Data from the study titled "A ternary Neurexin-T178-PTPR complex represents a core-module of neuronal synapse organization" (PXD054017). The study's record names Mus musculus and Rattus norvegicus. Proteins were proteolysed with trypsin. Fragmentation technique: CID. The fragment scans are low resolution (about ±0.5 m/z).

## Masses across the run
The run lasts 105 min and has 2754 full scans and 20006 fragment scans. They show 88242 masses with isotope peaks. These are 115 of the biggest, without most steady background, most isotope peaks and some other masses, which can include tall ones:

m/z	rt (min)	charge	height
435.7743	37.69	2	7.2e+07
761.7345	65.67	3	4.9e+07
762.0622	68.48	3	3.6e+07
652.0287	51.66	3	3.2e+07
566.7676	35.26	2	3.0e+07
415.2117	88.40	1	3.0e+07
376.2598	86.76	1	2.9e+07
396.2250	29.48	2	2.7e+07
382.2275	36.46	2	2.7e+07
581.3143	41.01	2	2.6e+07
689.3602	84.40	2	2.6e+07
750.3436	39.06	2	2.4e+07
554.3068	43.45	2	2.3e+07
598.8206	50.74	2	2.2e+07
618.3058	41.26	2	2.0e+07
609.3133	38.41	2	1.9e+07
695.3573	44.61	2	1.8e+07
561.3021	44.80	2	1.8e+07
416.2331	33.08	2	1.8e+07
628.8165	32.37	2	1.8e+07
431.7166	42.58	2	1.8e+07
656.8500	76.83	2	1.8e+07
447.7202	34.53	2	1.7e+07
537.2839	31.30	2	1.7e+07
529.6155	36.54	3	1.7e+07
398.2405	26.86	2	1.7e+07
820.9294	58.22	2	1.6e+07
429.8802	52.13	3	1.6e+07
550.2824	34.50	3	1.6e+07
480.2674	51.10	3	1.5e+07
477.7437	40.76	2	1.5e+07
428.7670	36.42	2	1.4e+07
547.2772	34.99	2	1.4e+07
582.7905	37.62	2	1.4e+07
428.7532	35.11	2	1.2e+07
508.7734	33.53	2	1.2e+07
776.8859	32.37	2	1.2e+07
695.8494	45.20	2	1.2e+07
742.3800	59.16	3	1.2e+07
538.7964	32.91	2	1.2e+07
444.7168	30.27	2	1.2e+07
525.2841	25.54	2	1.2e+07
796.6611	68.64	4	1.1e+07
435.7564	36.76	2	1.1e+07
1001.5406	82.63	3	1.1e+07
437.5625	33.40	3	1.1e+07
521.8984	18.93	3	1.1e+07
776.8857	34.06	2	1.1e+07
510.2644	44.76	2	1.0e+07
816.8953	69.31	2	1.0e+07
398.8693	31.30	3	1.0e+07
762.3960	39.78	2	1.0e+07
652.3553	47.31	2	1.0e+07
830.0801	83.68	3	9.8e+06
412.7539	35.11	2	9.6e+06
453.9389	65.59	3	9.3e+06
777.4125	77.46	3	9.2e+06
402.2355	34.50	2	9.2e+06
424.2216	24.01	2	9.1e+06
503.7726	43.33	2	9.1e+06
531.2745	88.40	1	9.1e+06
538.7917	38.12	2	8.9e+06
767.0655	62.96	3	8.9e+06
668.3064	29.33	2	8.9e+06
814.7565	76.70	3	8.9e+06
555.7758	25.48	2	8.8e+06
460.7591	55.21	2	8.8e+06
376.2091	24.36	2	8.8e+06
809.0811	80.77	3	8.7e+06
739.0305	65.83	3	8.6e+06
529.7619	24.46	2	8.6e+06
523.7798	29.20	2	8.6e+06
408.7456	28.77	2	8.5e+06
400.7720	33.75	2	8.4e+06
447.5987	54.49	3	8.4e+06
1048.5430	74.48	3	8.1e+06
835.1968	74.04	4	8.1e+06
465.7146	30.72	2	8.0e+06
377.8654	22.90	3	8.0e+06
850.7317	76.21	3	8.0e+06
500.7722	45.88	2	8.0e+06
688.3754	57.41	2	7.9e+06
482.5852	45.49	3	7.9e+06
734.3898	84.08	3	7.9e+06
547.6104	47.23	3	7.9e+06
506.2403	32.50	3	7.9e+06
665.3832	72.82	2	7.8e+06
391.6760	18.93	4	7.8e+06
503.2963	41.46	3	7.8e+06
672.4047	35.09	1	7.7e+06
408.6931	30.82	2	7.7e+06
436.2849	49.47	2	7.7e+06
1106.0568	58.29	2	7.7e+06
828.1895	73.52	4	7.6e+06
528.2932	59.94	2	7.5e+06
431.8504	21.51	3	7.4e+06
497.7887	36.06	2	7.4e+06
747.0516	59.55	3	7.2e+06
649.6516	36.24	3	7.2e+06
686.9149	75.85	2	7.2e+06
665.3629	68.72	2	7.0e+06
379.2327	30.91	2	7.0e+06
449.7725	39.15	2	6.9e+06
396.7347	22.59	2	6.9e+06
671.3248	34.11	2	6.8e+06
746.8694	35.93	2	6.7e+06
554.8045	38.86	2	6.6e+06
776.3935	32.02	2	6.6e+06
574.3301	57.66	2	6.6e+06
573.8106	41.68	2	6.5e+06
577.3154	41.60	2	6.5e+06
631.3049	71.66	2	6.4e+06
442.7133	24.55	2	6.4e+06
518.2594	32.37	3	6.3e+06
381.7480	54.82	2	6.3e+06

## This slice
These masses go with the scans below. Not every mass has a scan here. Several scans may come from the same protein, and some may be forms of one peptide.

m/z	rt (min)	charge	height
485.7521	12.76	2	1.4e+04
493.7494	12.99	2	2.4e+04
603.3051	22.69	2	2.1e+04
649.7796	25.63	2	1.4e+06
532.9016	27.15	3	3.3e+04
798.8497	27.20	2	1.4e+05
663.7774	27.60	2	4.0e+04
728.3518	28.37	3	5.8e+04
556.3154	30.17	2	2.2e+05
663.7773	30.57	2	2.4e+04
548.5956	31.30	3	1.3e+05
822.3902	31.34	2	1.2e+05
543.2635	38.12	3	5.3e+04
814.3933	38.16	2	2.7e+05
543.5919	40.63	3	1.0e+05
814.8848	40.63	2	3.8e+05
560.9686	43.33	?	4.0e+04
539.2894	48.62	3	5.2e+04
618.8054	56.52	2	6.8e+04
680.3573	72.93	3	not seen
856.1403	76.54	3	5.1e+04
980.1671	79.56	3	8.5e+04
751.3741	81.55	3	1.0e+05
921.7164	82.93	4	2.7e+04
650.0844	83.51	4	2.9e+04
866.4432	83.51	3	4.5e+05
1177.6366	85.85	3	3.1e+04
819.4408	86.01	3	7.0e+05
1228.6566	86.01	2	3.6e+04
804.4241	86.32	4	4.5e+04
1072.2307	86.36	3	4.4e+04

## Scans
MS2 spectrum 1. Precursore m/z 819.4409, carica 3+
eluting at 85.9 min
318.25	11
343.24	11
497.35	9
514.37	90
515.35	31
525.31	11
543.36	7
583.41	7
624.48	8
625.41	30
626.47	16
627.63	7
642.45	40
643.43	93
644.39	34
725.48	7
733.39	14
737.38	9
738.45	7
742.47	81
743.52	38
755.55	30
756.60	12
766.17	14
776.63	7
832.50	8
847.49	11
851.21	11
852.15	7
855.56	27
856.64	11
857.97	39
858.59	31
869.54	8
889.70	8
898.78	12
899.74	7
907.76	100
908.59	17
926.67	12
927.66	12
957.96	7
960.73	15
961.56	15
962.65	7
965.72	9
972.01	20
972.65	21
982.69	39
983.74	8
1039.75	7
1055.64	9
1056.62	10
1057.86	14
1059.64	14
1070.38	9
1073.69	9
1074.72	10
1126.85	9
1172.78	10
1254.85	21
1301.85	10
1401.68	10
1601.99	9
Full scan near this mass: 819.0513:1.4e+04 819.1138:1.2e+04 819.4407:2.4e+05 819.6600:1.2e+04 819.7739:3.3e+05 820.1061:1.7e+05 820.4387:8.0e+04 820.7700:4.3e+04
ID: DGAVSLVINLGSGAFEAIVEPVNGK (confident, 99%)
Protein: Neurexin-3 (Nrxn3, Q6P9K9)
Labelled peaks:
318.25: y3 +NGK
514.37: y5 +PV
643.43: y6 +E
742.47: y7 +V
855.56: y8 +I
926.67: y9 +A
1055.64: y10 +E
957.96: y19^2+
1057.86: y21^2+ +SL
343.24: b4
543.36: b6 +SL
642.45: b7 +V
755.55: b8 +I
869.54: b9 +N
982.69: b10 +L
1039.75: b11 +G
1254.85: b14 +SGA
1401.68: b15 +F
766.17: b16^2+ +E
1601.99: b17 +A
857.97: b18^2+ +I
907.76: b19^2+ +V
972.01: b20^2+ +E
1070.38: b22^2+ +PV
497.35: y5-NH3
725.48: y7-NH3
525.31: b6-H2O
624.48: b7-H2O
583.41: b13-H2O^2+
898.78: b19-H2O^2+
625.41: y6-H2O or b7-NH3
515.35: y5 M+1
644.39: y6 M+1
743.52: y7 M+1
756.60: b8 M+1
856.64: y8 M+1
983.74: b10 M+1

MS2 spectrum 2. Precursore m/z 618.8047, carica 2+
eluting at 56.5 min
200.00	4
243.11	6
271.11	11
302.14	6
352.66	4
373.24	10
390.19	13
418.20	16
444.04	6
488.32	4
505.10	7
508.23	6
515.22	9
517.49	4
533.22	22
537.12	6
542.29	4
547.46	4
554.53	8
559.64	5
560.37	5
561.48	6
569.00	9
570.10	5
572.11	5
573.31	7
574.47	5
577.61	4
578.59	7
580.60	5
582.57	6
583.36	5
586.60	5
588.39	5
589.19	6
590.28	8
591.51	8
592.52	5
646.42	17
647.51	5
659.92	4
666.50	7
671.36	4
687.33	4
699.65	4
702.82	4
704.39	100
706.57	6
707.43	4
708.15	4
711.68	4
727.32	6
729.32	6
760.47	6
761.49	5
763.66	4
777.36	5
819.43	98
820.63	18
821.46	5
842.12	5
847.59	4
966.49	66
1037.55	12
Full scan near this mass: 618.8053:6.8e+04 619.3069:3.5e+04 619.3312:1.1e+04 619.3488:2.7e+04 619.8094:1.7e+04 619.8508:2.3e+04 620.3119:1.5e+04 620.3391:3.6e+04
ID: AGAAFDPVS[+27.9949]FAR (probable, 85%)
Protein: Synaptogyrin-3 (Syngr3, Q8R191)
Labelled peaks:
508.23: y4
704.39: y6 +PV
352.66: y6^2+
819.43: y7 +D
966.49: y8 +F
1037.55: y9 +A
200.00: b3 +AGA
271.11: b4 +A
418.20: b5 +F
533.22: b6 +D
729.32: b8 +PV
590.28: y5-NH3
687.33: y6-NH3
515.22: b6-H2O
243.11: a4
390.19: a5

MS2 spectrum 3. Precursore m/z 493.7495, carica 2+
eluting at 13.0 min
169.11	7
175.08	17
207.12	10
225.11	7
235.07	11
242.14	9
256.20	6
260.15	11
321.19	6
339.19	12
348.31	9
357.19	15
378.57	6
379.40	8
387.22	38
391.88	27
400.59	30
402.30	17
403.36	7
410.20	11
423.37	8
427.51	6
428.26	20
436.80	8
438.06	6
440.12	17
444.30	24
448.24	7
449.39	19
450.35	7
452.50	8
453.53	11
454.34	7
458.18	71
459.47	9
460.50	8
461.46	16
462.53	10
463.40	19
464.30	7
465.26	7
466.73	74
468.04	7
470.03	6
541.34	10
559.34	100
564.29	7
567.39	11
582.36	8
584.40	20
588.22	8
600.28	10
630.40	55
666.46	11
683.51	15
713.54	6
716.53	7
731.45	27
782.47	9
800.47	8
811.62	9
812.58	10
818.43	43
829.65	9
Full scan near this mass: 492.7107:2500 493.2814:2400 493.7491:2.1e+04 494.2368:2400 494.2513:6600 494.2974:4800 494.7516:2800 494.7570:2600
ID: APSTAATPDR (confident, 99%)
Protein: Complement C1q-like protein 3 (C1ql3, Q9ESN4)
Labelled peaks:
175.08: y1 +R
387.22: y3 +PD
559.34: y5 +AT
630.40: y6 +A
731.45: y7 +T
818.43: y8 +S
458.18: y9^2+ +P
169.11: b2 +AP
256.20: b3 +S
357.19: b4 +T
428.26: b5 +A
600.28: b7 +AT
541.34: y5-H2O
713.54: y7-H2O
800.47: y8-H2O
339.19: b4-H2O
410.20: b5-H2O
582.36: b7-H2O

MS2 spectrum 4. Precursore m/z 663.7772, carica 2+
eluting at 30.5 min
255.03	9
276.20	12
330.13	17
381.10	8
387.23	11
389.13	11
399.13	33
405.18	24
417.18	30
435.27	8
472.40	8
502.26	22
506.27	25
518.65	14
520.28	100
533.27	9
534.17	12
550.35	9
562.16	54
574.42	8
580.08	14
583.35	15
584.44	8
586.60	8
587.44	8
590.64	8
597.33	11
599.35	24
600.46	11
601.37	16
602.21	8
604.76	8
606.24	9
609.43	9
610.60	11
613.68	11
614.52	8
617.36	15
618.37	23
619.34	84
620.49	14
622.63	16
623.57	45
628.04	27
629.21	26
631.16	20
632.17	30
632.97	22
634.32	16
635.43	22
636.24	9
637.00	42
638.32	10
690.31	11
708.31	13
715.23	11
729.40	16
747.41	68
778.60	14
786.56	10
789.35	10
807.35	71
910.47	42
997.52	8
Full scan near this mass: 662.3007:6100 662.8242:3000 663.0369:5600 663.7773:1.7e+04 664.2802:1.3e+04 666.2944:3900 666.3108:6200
ID: [+27.9949]-DEGSYQVDETR (probable, 90%)
Protein: Neurexin-3 (Nrxn3, Q6P9K9)
Labelled peaks:
276.20: y2 +TR
405.18: y3 +E
520.28: y4 +D
619.34: y5 +V
747.41: y6 +Q
910.47: y7 +Y
997.52: y8 +S
330.13: b3 +[+27.9949]-DEG
417.18: b4 +S
708.31: b6 +YQ
807.35: b7 +V
387.23: y3-H2O
502.26: y4-H2O
601.37: y5-H2O
729.40: y6-H2O
255.03: b2-H2O
399.13: b4-H2O
562.16: b5-H2O
690.31: b6-H2O
789.35: b7-H2O
389.13: a4
602.21: y5-H2O M+1
620.49: y5 M+1

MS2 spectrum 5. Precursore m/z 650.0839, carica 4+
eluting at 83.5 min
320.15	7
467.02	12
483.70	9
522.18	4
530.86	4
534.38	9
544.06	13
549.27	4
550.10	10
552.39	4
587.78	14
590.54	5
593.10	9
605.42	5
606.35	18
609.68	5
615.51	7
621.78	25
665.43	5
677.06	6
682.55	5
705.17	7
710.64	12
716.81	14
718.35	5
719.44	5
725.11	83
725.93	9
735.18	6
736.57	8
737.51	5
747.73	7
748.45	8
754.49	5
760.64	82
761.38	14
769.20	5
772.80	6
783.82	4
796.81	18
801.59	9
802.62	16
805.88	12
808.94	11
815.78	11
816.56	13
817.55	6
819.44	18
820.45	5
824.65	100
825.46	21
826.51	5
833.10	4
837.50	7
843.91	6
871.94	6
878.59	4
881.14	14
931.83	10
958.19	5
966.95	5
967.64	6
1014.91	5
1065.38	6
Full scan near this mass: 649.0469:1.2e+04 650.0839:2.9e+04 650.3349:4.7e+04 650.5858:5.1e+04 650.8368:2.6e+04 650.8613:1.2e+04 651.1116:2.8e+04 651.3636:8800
ID: SSYLTLATLQAYTSMHLFFQFK (confident, 99%)
Protein: Neurexin-3 (Nrxn3, Q6P9K9)
Labelled peaks:
593.10: y9^2+
725.11: y11^2+ +YT
760.64: y12^2+ +A
824.65: y13^2+ +Q
550.10: y13^3+
881.14: y14^2+ +L
587.78: y14^3+
931.83: y15^2+ +T
966.95: y16^2+ +A
665.43: b6
736.57: b7 +A
837.50: b8 +T
816.56: b15^2+
320.15: b3-H2O
534.38: b5-H2O
718.35: b7-H2O
819.44: b8-H2O
483.70: y11^3+ or y7^2+
737.51: b7 M+1
820.45: b8-H2O M+1

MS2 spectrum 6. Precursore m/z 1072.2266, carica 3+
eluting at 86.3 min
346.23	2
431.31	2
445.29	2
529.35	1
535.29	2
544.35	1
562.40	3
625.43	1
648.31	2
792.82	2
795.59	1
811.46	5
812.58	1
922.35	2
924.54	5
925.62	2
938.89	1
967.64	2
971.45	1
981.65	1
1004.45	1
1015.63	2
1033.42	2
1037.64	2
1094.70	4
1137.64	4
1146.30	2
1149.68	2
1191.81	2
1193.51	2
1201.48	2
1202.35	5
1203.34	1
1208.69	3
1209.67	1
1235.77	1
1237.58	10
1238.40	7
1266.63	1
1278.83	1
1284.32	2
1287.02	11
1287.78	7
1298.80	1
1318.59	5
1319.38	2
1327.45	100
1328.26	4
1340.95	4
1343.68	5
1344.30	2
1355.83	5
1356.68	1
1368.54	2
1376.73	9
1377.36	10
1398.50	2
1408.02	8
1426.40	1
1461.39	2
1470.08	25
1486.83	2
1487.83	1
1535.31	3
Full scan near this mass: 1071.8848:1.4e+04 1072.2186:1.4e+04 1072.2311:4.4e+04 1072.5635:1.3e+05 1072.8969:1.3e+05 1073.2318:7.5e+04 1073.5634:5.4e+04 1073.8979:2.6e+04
ID: YISVVPSSFIGHLQSLMFNGLLYIDLC[+57.0215]K (confident, 99%)
Protein: Neurexin-3 (Nrxn3, Q6P9K9)
Labelled peaks:
535.29: y4
811.46: y6 +YI
924.54: y7 +L
1094.70: y9 +GL
1208.69: y10 +N
1355.83: y11 +F
1033.42: y17^2+
1327.45: y23^2+
1376.73: y24^2+ +V
1470.08: y26^2+ +SV
562.40: b5
1340.95: b24^2+
346.23: b3-H2O
812.58: y6 M+1
925.62: y7 M+1
1209.67: y10 M+1
1356.68: y11 M+1

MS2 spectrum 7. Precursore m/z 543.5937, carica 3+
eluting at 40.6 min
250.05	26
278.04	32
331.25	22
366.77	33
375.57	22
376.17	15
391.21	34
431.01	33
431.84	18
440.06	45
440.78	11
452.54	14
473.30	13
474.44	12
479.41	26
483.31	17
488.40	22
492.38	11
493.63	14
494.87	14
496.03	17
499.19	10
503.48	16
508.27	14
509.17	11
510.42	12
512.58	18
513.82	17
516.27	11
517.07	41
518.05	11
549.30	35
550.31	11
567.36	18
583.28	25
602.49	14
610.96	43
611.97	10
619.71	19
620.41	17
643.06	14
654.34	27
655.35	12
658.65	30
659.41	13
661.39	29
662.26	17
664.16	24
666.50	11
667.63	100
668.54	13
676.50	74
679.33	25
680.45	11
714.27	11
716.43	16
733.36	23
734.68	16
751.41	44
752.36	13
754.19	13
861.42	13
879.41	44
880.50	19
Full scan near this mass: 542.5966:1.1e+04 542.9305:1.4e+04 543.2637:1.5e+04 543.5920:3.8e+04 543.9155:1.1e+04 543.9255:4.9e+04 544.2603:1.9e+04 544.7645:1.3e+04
ID: NYISNSAQSN[+0.9840]GTLMK (probable, 95%)
Protein: Neurexin-3 (Nrxn3, Q6P9K9)
Labelled peaks:
492.38: y4
549.30: y5 +G
751.41: y7 +SN[+0.9840]
879.41: y8 +Q
679.33: b6
483.31: b9^2+ +AQS
366.77: b7-H2O^2+
278.04: b2 or y2
376.17: y7^2+ or b7^2+
391.21: y3 or b3
440.06: y8^2+ or b8^2+
610.96: b12-H2O^2+ or y12-H2O^2+
619.71: b12^2+ or y12^2+
676.50: y13^2+ or b13^2+
550.31: y5 M+1
680.45: b6 M+1
752.36: y7 M+1
880.50: y8 M+1

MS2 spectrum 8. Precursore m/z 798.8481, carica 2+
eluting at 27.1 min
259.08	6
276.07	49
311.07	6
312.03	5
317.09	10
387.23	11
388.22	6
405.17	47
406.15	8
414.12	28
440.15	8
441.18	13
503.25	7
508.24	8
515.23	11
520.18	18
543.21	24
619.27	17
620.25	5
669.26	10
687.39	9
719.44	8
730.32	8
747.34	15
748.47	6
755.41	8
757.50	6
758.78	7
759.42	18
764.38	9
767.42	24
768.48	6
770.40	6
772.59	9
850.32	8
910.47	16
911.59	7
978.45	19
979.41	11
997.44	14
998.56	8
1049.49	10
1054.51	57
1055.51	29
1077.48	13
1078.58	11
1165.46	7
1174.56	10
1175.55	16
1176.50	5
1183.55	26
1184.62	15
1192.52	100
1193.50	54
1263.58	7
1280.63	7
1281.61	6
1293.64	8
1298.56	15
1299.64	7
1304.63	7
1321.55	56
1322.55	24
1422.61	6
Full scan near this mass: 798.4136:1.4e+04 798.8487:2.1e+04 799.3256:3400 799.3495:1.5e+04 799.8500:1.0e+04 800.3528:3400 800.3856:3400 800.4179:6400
Against scan 4, this peptide measures about 270.14 Da heavier. Recurring here: that scan's y2, y3, y4, y5, y6, y7 and y8. Moved by the same mass: scan 4's b4 to 687.39 (b6 here), b6 to 978.45 (b8 here), b7 to 1077.48 (b9 here).
ID: [+27.9949]-NRDEGSYQVDETR (probable, 90%)
Protein: Neurexin-3 (Nrxn3, Q6P9K9)
Labelled peaks:
276.07: y2 +TR
405.17: y3 +E
520.18: y4 +D
619.27: y5 +V
747.34: y6 +Q
910.47: y7 +Y
997.44: y8 +S
1054.51: y9 +G
1183.55: y10 +E
1298.56: y11 +D
414.12: b3 +[+27.9949]-NRD
543.21: b4 +E
687.39: b6 +GS
850.32: b7 +Y
978.45: b8 +Q
1077.48: b9 +V
1192.52: b10 +D
1321.55: b11 +E
1422.61: b12 +T
259.08: y2-NH3
387.23: y3-H2O
503.25: y4-NH3
730.32: y6-NH3
1165.46: y10-H2O
1280.63: y11-H2O
669.26: b6-H2O
1174.56: b10-H2O
1175.55: b10-NH3
1304.63: b11-NH3
515.23: a4
1049.49: a9
1293.64: a11
406.15: y3 M+1
620.25: y5 M+1
748.47: y6 M+1
911.59: y7 M+1
998.56: y8 M+1
1055.51: y9 M+1
1078.58: b9 M+1
1176.50: b10-NH3 M+1
1184.62: y10 M+1
1193.50: b10 M+1
1299.64: y11 M+1
1322.55: b11 M+1

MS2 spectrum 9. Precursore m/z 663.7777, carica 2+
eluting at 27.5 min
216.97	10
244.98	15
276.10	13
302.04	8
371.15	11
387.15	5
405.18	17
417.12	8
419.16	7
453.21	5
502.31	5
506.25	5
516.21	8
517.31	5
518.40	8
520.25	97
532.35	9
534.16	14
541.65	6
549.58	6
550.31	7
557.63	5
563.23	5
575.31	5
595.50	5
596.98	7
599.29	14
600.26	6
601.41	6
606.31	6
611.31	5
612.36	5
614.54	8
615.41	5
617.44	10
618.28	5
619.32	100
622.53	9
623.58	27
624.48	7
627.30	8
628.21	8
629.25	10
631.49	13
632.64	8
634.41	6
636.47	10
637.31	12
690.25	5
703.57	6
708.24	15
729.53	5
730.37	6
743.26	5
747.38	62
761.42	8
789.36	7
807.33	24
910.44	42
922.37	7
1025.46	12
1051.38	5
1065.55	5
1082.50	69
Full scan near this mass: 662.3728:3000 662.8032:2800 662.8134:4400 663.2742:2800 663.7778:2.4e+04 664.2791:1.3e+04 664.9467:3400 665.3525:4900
The same precursor as scan 4, but 3 min earlier. A modification may sit on another residue here, which would move the fragments between the two sites. The peaks in common include that scan's b6, b7, y2, y3, y4, y5, y6 and y7.
ID: DEGS[+27.9949]YQVDETR (probable, 90%)
Protein: Neurexin-3 (Nrxn3, Q6P9K9)
Labelled peaks:
276.10: y2 +TR
405.18: y3 +E
520.25: y4 +D
619.32: y5 +V
747.38: y6 +Q
910.44: y7 +Y
1025.46: y8 +S[+27.9949]
1082.50: y9 +G
606.31: y10^2+ +E
244.98: b2 +DE
302.04: b3 +G
417.12: b4 +S[+27.9949]
708.24: b6 +YQ
807.33: b7 +V
922.37: b8 +D
1051.38: b9 +E
387.15: y3-H2O
502.31: y4-H2O
730.37: y6-NH3
1065.55: y9-NH3
690.25: b6-H2O
789.36: b7-H2O
216.97: a2

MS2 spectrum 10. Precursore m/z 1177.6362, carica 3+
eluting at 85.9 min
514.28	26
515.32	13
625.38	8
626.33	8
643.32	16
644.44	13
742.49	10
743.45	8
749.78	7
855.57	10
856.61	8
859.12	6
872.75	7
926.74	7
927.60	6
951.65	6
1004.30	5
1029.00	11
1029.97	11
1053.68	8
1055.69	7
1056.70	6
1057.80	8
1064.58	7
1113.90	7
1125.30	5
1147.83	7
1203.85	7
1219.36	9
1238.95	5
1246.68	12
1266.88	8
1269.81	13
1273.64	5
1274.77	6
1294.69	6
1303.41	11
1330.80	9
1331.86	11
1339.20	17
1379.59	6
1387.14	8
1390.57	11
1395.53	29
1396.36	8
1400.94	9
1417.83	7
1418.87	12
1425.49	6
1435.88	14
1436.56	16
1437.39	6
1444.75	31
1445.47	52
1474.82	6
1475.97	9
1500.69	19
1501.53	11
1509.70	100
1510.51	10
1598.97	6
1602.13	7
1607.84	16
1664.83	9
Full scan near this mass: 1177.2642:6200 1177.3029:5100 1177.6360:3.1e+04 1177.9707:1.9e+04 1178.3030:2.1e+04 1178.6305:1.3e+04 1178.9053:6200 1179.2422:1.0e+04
Against scan 1, the neutral mass is about 1074.59 Da heavier. Shared peaks include that scan's y5, y6, y7, y8, y9 and y10. Shifted by that mass, divided by the ion's charge: that scan's b16^2+ to 1303.41 (b26^2+ here), b18^2+ to 1395.53 (b28^2+ here), b19^2+ to 1444.75 (b29^2+ here), b20^2+ to 1509.70 (b30^2+ here), b22^2+ to 1607.84 (b32^2+ here).
ID: SADYVNLALKDGAVSLVINLGSGAFEAIVEPVNGK (probable, 90%)
Protein: Neurexin-3 (Nrxn3, Q6P9K9)
Labelled peaks:
514.28: y5
643.32: y6 +E
742.49: y7 +V
855.57: y8 +I
926.74: y9 +A
1055.69: y10 +E
1273.64: y12 +AF
1330.80: y13 +G
1474.82: y15 +GS
859.12: b17^2+
1029.00: b20^2+ +INL
1238.95: b25^2+
1303.41: b26^2+ +E
1395.53: b28^2+ +AI
1444.75: b29^2+ +V
1509.70: b30^2+ +E
1607.84: b32^2+ +PV
1664.83: b33^2+ +N
625.38: y6-H2O
1435.88: b29-H2O^2+
1056.70: y10 M+1

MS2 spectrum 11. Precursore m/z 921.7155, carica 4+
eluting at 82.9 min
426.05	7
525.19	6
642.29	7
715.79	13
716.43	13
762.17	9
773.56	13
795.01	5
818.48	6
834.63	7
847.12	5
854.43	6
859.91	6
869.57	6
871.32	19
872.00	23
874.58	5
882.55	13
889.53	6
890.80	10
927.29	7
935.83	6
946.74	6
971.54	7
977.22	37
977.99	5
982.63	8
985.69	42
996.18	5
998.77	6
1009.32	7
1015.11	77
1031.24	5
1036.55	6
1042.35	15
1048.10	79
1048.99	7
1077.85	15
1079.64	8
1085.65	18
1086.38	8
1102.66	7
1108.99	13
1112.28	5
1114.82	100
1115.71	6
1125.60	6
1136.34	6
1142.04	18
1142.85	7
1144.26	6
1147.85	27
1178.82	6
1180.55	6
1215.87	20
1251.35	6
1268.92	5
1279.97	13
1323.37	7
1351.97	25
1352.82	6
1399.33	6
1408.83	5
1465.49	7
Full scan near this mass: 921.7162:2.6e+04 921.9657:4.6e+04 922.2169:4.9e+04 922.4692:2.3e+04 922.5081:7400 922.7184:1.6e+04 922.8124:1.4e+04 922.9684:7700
ID: DGAVSLVINLGSGAFEAIVEPVN[+0.9840]GKFNDNAWHDVK (probable, 85%); DGAVSLVINLGSGAFEAIVEPVNGKFN[+0.9840]DNAWHDVK (unlikely, 10%)
Protein: Neurexin-3 (Nrxn3, Q6P9K9)
Labelled peaks (top candidate):
715.79: y12^2+
773.56: y13^2+ +N[+0.9840]
871.32: y15^2+ +PV
985.69: y17^2+ +VE
1042.35: y18^2+ +I
1077.85: y19^2+ +A
1142.04: y20^2+ +E
1215.87: y21^2+ +F
1251.35: y22^2+ +A
1279.97: y23^2+ +G
1323.37: y24^2+ +S
882.55: y24^3+
1351.97: y25^2+ +G
977.22: y27^3+ +NL
1015.11: y28^3+ +I
1048.10: y29^3+ +V
1085.65: y30^3+ +L
1114.82: y31^3+ +S
642.29: b7
982.63: b10 +INL
525.19: b6-H2O

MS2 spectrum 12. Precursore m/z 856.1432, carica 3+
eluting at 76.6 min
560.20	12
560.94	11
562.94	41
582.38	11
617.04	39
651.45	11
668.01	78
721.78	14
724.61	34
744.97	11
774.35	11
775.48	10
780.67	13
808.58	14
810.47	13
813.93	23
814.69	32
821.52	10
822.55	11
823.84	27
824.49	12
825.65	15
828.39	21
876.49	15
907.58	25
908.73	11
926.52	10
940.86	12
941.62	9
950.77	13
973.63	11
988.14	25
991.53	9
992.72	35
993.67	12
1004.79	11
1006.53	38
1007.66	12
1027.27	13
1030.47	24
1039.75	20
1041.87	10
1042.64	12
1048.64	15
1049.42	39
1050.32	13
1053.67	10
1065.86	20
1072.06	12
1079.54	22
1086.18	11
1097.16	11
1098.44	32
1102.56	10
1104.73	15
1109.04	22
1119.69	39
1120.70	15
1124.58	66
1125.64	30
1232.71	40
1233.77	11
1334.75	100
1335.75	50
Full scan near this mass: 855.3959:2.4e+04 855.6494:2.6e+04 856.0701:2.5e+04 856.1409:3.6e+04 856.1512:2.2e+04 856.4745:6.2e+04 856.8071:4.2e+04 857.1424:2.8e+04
ID: DLKPQPDIVLLPLPTAYELDSTK (probable, 90%)
Protein: Neurexin-3 (Nrxn3, Q6P9K9)
Labelled peaks:
926.52: y8
1124.58: y10 +PT
562.94: y10^2+
1334.75: y12 +PL
668.01: y12^2+
724.61: y13^2+ +L
582.38: b5
907.58: b8 +PDI
1006.53: b9 +V
1119.69: b10 +L
1232.71: b11 +L
617.04: b11^2+
651.45: a6
908.73: b8 M+1
1007.66: b9 M+1
1120.70: b10 M+1
1125.64: y10 M+1
1233.77: b11 M+1
1335.75: y12 M+1

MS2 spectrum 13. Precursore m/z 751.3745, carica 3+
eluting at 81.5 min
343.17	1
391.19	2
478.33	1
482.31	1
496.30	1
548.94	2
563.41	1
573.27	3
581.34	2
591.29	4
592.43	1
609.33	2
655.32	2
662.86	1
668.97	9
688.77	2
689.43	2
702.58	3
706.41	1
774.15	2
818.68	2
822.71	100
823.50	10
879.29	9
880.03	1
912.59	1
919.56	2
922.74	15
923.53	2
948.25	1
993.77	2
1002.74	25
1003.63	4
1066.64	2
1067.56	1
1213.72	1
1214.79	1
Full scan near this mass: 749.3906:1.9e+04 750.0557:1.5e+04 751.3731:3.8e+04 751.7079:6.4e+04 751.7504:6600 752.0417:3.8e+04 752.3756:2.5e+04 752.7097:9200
ID: FTC[+57.0215]SIPGIYFFTYHVLMR (confident, 99%)
Protein: Complement C1q-like protein 3 (C1ql3, Q9ESN4)
Labelled peaks:
655.32: y5
919.56: y7 +TY
1066.64: y8 +F
1213.72: y9 +F
774.15: y12^2+ +GIY
822.71: y13^2+ +P
548.94: y13^3+
879.29: y14^2+ +I
922.74: y15^2+ +S
1002.74: y16^2+ +C[+57.0215]
668.97: y16^3+
702.58: y17^3+ +T
496.30: b4
609.33: b5 +I
706.41: b6 +P
391.19: b3-H2O
591.29: b5-H2O
592.43: b5-H2O M+1
1067.56: y8 M+1
1214.79: y9 M+1

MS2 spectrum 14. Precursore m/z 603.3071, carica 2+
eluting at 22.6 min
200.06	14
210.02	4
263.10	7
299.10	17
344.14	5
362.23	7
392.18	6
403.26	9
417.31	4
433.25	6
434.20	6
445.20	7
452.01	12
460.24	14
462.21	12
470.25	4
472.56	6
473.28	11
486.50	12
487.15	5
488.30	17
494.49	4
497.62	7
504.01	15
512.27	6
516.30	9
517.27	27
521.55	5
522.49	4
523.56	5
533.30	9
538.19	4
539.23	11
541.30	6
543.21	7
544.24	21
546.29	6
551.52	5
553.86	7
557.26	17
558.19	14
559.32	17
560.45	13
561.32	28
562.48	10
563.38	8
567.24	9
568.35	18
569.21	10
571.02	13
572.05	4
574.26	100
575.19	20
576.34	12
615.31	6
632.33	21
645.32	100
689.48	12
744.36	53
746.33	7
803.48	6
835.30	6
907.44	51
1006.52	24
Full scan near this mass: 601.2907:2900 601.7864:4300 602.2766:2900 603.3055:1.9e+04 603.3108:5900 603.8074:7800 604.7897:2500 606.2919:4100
ID: unassigned

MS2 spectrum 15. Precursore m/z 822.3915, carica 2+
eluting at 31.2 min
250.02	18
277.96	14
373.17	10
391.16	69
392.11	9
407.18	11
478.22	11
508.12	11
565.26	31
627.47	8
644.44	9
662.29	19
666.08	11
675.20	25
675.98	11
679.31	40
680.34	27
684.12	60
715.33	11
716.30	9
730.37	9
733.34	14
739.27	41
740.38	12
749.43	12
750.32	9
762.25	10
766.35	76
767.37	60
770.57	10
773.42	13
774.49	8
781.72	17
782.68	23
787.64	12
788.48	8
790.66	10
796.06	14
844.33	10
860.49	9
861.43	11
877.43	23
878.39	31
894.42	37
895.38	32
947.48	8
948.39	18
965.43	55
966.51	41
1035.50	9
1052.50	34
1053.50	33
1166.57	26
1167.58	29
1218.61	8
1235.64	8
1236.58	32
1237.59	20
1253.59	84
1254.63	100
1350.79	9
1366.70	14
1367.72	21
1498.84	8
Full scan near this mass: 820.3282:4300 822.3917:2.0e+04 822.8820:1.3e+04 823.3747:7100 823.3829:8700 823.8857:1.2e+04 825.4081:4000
ID: NYISNSAQSNGTLM[+15.9949]K (confident, 99%)
Protein: Neurexin-3 (Nrxn3, Q6P9K9)
Labelled peaks:
407.18: y3 +LM[+15.9949]K
565.26: y5 +GT
766.35: y7 +SN
894.42: y8 +Q
965.43: y9 +A
1052.50: y10 +S
1166.57: y11 +N
1253.59: y12 +S
627.47: y12^2+
1366.70: y13 +I
684.12: y13^2+
277.96: b2 +NY
391.16: b3 +I
478.22: b4 +S
878.39: b8
877.43: y8-NH3
1035.50: y10-NH3
1235.64: y12-H2O
1236.58: y12-NH3
373.17: b3-H2O
733.34: b7-NH3
861.43: b8-NH3
948.39: b9-NH3
250.02: a2
662.29: b6-NH3 or y6-NH3
679.31: y6 or b6
947.48: y9-H2O or b9-H2O
392.11: b3 M+1
966.51: y9 M+1

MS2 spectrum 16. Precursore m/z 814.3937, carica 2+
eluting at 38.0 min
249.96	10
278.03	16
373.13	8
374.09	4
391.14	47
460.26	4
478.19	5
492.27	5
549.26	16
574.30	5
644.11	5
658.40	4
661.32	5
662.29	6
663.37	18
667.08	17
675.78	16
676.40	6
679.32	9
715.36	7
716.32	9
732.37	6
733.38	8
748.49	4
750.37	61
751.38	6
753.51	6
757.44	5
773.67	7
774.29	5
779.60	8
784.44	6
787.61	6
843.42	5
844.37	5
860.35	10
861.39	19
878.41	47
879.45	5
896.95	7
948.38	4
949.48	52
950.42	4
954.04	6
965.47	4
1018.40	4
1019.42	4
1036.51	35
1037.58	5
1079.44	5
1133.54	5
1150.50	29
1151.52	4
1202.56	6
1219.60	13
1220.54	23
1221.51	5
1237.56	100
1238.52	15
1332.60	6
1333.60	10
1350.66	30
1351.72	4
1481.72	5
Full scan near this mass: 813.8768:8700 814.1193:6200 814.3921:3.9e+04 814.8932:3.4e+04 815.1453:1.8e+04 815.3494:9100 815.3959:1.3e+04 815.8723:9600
Against scan 7, this peptide measures about 0.99 Da lighter. Shared peaks include scan 7's b6, y4 and y5.
ID: NYISNSAQSNGTLMK (confident, 99%)
Protein: Neurexin-3 (Nrxn3, Q6P9K9)
Labelled peaks:
492.27: y4
549.26: y5 +G
663.37: y6 +N
750.37: y7 +S
878.41: y8 +Q
949.48: y9 +A
1036.51: y10 +S
1150.50: y11 +N
1237.56: y12 +S
675.78: y13^2+ +I
757.44: y14^2+ +Y
478.19: b4
679.32: b6 +NS
965.47: b9 +AQS
1079.44: b10 +N
1481.72: b14
1018.40: y10-H2O
1133.54: y11-NH3
667.08: y13-H2O^2+
373.13: b3-H2O
460.26: b4-H2O
574.30: b5-H2O
661.32: b6-H2O
662.29: b6-NH3
860.35: b8-H2O
948.38: b9-NH3
278.03: b2 or y2
391.14: y3 or b3
733.38: y7-NH3 or b7-NH3
861.39: b8-NH3 or y8-NH3
1219.60: y12-H2O or b12-H2O
1220.54: b12-NH3 or y12-NH3
1333.60: b13-NH3 or y13-NH3
1350.66: y13 or b13
751.38: y7 M+1
879.45: y8 M+1
950.42: y9 M+1
1037.58: y10 M+1
1151.52: y11 M+1
1238.52: y12 M+1

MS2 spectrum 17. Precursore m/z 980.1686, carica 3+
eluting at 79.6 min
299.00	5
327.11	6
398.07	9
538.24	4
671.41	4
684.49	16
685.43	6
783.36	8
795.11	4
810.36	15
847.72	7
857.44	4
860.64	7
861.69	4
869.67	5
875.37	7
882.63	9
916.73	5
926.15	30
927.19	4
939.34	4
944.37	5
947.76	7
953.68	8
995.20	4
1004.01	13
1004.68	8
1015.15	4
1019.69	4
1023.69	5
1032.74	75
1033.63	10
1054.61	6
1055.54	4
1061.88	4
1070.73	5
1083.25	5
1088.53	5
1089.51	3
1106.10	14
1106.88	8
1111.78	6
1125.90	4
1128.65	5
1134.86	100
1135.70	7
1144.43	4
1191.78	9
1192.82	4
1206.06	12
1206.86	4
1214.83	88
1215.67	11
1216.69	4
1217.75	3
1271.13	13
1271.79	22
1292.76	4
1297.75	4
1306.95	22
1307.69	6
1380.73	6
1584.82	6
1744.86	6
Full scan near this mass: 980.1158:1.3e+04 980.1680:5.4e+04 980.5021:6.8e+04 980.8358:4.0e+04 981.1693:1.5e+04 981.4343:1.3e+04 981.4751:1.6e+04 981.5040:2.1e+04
ID: YYALC[+57.0215]GFGGVLS[+27.9949]C[+57.0215]GLTHTAVVPLDLVK (likely, 75%); YYALC[+57.0215]GFGGVLSC[+57.0215]GLT[+27.9949]HTAVVPLDLVK (unlikely, 10%)
Protein: Solute carrier family 25 member 3 (Slc25a3, Q8VEM8)
Labelled peaks (top candidate):
684.49: y6
783.36: y7 +V
882.63: y8 +V
953.68: y9 +A
1054.61: y10 +T
1191.78: y11 +H
1292.76: y12 +T
869.67: y16^2+
1004.01: y19^2+ +GVL
1032.74: y20^2+ +G
1106.10: y21^2+ +F
1134.86: y22^2+ +G
1214.83: y23^2+ +C[+57.0215]
810.36: y23^3+
1271.13: y24^2+ +L
1306.95: y25^2+ +A
327.11: b2 +YY
671.41: b5 +ALC[+57.0215]
875.37: b7 +GF
1088.53: b10 +GGV
860.64: y16-H2O^2+
995.20: y19-H2O^2+
1023.69: y20-H2O^2+
1297.75: y25-H2O^2+
857.44: b7-H2O
926.15: y17^2+ or y26^3+
1206.06: y23-H2O^2+ or y23-NH3^2+
685.43: y6 M+1
1055.54: y10 M+1
1089.51: b10 M+1
1192.82: y11 M+1

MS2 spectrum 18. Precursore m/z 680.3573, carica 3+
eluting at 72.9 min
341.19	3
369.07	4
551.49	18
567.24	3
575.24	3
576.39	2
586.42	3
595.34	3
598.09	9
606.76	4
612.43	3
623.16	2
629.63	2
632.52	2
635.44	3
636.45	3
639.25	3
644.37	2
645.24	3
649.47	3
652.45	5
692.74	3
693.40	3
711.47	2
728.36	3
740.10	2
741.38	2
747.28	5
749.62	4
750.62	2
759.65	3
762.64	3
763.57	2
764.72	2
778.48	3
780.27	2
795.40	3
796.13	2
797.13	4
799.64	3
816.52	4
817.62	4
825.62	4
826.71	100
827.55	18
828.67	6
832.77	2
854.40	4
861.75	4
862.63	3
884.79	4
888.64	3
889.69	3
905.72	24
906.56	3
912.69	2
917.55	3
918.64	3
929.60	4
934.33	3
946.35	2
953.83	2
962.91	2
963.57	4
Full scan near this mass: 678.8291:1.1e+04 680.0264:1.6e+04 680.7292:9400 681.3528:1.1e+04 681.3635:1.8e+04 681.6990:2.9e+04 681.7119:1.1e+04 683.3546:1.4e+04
ID: none found

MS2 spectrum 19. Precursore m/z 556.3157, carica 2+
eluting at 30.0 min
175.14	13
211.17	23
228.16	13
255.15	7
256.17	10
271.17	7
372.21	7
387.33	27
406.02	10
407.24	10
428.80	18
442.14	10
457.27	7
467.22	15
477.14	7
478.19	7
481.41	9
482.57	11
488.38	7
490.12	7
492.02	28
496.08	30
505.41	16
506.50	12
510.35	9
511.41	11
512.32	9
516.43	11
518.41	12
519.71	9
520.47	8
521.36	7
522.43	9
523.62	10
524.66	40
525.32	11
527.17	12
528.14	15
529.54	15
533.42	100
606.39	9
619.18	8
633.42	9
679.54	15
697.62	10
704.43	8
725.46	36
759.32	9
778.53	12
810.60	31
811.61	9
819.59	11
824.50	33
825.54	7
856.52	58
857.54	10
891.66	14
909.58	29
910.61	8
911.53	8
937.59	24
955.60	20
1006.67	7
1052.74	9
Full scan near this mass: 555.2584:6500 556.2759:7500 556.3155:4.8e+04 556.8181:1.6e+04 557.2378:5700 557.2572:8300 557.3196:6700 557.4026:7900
ID: RVPGAS[+27.9949]EVIR (probable, 85%)
Protein: Neurexin-3 (Nrxn3, Q6P9K9)
Labelled peaks:
175.14: y1 +R
387.33: y3 +VI
516.43: y4 +E
759.32: y7 +GAS[+27.9949]
856.52: y8 +P
428.80: y8^2+
955.60: y9 +V
478.19: y9^2+
256.17: b2 +RV
481.41: b5 +PGA
725.46: b7 +S[+27.9949]E
824.50: b8 +V
937.59: b9 +I
271.17: y2-NH3
228.16: a2
909.58: a9
825.54: b8 M+1
857.54: y8 M+1

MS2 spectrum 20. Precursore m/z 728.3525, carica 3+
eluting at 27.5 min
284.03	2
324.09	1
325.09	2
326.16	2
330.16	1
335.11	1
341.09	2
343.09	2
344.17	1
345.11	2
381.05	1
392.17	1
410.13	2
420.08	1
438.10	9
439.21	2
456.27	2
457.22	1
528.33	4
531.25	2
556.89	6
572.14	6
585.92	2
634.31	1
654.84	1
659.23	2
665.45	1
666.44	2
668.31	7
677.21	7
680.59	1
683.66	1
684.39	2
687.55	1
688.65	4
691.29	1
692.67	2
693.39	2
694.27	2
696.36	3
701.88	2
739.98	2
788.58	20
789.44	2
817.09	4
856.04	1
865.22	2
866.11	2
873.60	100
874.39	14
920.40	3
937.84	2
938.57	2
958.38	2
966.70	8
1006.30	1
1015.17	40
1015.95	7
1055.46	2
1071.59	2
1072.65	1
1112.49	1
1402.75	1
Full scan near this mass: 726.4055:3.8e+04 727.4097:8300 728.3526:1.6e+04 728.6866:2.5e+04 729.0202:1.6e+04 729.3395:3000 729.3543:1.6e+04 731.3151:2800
ID: GPPGEP[+15.9949]GPP[+15.9949]GPVGPP[+15.9949]GEKGEP[+15.9949]GR (likely, 70%)
Protein: Complement C1q-like protein 3 (C1ql3, Q9ESN4), if the peptide is right
Labelled peaks:
345.11: y3 +P[+15.9949]GR
659.23: y6 +KGE
528.33: y10^2+
556.89: y11^2+ +G
739.98: y15^2+
788.58: y16^2+ +P
817.09: y17^2+ +G
873.60: y18^2+ +P[+15.9949]
966.70: y20^2+ +GE
1015.17: y21^2+ +P
438.10: b5
439.21: b5 M+1

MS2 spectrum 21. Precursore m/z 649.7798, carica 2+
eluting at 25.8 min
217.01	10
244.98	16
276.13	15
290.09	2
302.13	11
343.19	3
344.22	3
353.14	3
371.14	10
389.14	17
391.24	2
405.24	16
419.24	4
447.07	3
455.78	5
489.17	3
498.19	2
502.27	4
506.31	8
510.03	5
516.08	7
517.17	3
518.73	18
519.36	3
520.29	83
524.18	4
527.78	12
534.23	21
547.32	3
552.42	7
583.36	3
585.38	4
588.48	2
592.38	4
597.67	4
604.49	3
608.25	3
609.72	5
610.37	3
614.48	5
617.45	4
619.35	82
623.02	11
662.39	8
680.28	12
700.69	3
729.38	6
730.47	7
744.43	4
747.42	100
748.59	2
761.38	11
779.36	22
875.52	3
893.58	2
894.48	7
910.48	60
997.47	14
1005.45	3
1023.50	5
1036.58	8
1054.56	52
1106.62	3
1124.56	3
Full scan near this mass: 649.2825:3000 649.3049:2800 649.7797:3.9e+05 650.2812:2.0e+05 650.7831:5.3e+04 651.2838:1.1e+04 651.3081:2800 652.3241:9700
Against scan 4, this peptide measures about 27.99 Da lighter. Recurring here: that scan's y2, y3, y4, y5, y6, y7 and y8. Shifted by that mass: scan 4's b3 to 302.13, b4 to 389.14, b6 to 680.28, b7 to 779.36.
ID: DEGSYQVDETR (confident, 99%)
Protein: Neurexin-3 (Nrxn3, Q6P9K9)
Labelled peaks:
276.13: y2 +TR
405.24: y3 +E
520.29: y4 +D
619.35: y5 +V
747.42: y6 +Q
910.48: y7 +Y
455.78: y7^2+
997.47: y8 +S
1054.56: y9 +G
527.78: y9^2+
592.38: y10^2+ +E
244.98: b2 +DE
302.13: b3 +G
389.14: b4 +S
680.28: b6 +YQ
779.36: b7 +V
894.48: b8 +D
1023.50: b9 +E
1124.56: b10 +T
502.27: y4-H2O
729.38: y6-H2O
730.47: y6-NH3
1036.58: y9-H2O
518.73: y9-H2O^2+
371.14: b4-H2O
534.23: b5-H2O
761.38: b7-H2O
1005.45: b9-H2O
217.01: a2
748.59: y6 M+1

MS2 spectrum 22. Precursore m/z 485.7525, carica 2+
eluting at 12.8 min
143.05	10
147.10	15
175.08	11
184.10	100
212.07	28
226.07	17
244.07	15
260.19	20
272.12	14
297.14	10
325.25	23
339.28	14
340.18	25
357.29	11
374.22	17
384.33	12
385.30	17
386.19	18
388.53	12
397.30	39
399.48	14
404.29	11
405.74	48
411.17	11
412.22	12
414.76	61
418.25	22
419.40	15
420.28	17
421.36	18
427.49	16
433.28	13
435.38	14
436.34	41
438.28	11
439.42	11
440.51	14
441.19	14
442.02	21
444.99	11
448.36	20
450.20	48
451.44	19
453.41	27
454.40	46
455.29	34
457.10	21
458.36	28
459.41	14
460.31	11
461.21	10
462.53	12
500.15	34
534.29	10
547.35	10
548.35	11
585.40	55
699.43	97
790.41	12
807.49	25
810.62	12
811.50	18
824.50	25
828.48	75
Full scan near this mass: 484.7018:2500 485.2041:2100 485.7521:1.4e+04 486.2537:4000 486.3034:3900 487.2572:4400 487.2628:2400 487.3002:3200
ID: AAENNPNIK (confident, 99%)
Protein: Neurexin-3 (Nrxn3, Q6P9K9)
Labelled peaks:
147.10: y1 +K
260.19: y2 +I
374.22: y3 +N
585.40: y5 +NP
699.43: y6 +N
828.48: y7 +E
414.76: y7^2+
450.20: y8^2+ +A
143.05: b2 +AA
272.12: b3 +E
386.19: b4 +N
500.15: b5 +N
824.50: b8 +PNI
357.29: y3-NH3

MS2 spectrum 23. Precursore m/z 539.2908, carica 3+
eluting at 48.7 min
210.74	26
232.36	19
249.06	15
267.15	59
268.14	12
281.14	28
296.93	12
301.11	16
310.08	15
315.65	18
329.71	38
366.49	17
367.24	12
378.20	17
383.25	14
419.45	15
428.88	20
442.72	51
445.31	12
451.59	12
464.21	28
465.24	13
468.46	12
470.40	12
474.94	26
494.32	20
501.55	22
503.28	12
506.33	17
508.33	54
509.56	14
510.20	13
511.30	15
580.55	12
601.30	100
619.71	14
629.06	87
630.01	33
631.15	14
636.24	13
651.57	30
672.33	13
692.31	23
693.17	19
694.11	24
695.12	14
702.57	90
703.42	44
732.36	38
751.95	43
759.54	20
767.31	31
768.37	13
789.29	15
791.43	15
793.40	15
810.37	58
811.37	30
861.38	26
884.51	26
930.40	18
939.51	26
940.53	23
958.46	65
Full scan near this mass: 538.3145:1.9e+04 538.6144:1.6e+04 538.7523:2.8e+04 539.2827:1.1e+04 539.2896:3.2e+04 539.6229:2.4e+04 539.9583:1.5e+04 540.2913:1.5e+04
ID: LPRPPPPEMPES[+27.9949]LK (probable, 85%)
Protein: Solute carrier family 25 member 3 (Slc25a3, Q8VEM8)
Labelled peaks:
601.30: y5
301.11: y5^2+
732.36: y6 +M
861.38: y7 +E
958.46: y8 +P
751.95: y13^2+
464.21: b4
281.14: b5^2+ +P
329.71: b6^2+ +P
378.20: b7^2+ +P
884.51: b8 +E
442.72: b8^2+
508.33: b9^2+ +M

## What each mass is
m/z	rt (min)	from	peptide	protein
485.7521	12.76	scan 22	AAENNPNIK	Nrxn3
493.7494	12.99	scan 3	APSTAATPDR	C1ql3
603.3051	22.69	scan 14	unassigned	-
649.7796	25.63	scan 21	DEGSYQVDETR	Nrxn3
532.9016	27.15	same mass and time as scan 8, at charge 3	[+27.9949]-NRDEGSYQVDETR	Nrxn3
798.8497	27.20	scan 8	[+27.9949]-NRDEGSYQVDETR	Nrxn3
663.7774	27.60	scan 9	DEGS[+27.9949]YQVDETR	Nrxn3
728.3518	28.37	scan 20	GPPGEP[+15.9949]GPP[+15.9949]GPVGPP[+15.9949]GEKGEP[+15.9949]GR (uncertain)	C1ql3, if the peptide is right
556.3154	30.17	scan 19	RVPGAS[+27.9949]EVIR	Nrxn3
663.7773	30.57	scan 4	[+27.9949]-DEGSYQVDETR	Nrxn3
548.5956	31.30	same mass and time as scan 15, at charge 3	NYISNSAQSNGTLM[+15.9949]K	Nrxn3
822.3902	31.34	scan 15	NYISNSAQSNGTLM[+15.9949]K	Nrxn3
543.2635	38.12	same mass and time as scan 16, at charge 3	NYISNSAQSNGTLMK	Nrxn3
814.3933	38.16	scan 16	NYISNSAQSNGTLMK	Nrxn3
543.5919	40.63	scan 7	NYISNSAQSN[+0.9840]GTLMK	Nrxn3
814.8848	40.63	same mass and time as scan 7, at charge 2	NYISNSAQSN[+0.9840]GTLMK	Nrxn3
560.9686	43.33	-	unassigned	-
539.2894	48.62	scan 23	LPRPPPPEMPES[+27.9949]LK	Slc25a3
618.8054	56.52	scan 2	AGAAFDPVS[+27.9949]FAR	Syngr3
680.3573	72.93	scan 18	unassigned	-
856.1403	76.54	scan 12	DLKPQPDIVLLPLPTAYELDSTK	Nrxn3
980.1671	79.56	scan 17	YYALC[+57.0215]GFGGVLS[+27.9949]C[+57.0215]GLTHTAVVPLDLVK (site uncertain)	Slc25a3
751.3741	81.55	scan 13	FTC[+57.0215]SIPGIYFFTYHVLMR	C1ql3
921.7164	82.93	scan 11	DGAVSLVINLGSGAFEAIVEPVN[+0.9840]GKFNDNAWHDVK (site uncertain)	Nrxn3
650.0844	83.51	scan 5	SSYLTLATLQAYTSMHLFFQFK	Nrxn3
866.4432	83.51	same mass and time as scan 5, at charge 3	SSYLTLATLQAYTSMHLFFQFK	Nrxn3
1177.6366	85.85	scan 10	SADYVNLALKDGAVSLVINLGSGAFEAIVEPVNGK	Nrxn3
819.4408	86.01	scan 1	DGAVSLVINLGSGAFEAIVEPVNGK	Nrxn3
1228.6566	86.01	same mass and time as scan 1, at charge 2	DGAVSLVINLGSGAFEAIVEPVNGK	Nrxn3
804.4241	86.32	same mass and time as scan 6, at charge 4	YISVVPSSFIGHLQSLMFNGLLYIDLC[+57.0215]K	Nrxn3
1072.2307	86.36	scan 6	YISVVPSSFIGHLQSLMFNGLLYIDLC[+57.0215]K	Nrxn3

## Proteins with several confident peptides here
- Scans 1, 4, 5, 6, 7, 8, 9, 10, 11, 12, 15, 16, 19, 21 and 22: 11 peptides of Neurexin-3 (Nrxn3, Q6P9K9). These scans cover residues 302-346, 823-850, 879-900, 1277-1285, 1433-1455, 1481-1490 and 1522-1549 of its 1571 residues.
- Scans 3 and 13: 2 peptides of Complement C1q-like protein 3 (C1ql3, Q9ESN4). These scans cover residues 40-49 and 163-180 of its 255 residues. Scan 20 may belong here too.
- Scans 17 and 23: 2 peptides of Solute carrier family 25 member 3 (Slc25a3, Q8VEM8). These scans cover residues 59-85 and 337-350 of its 357 residues.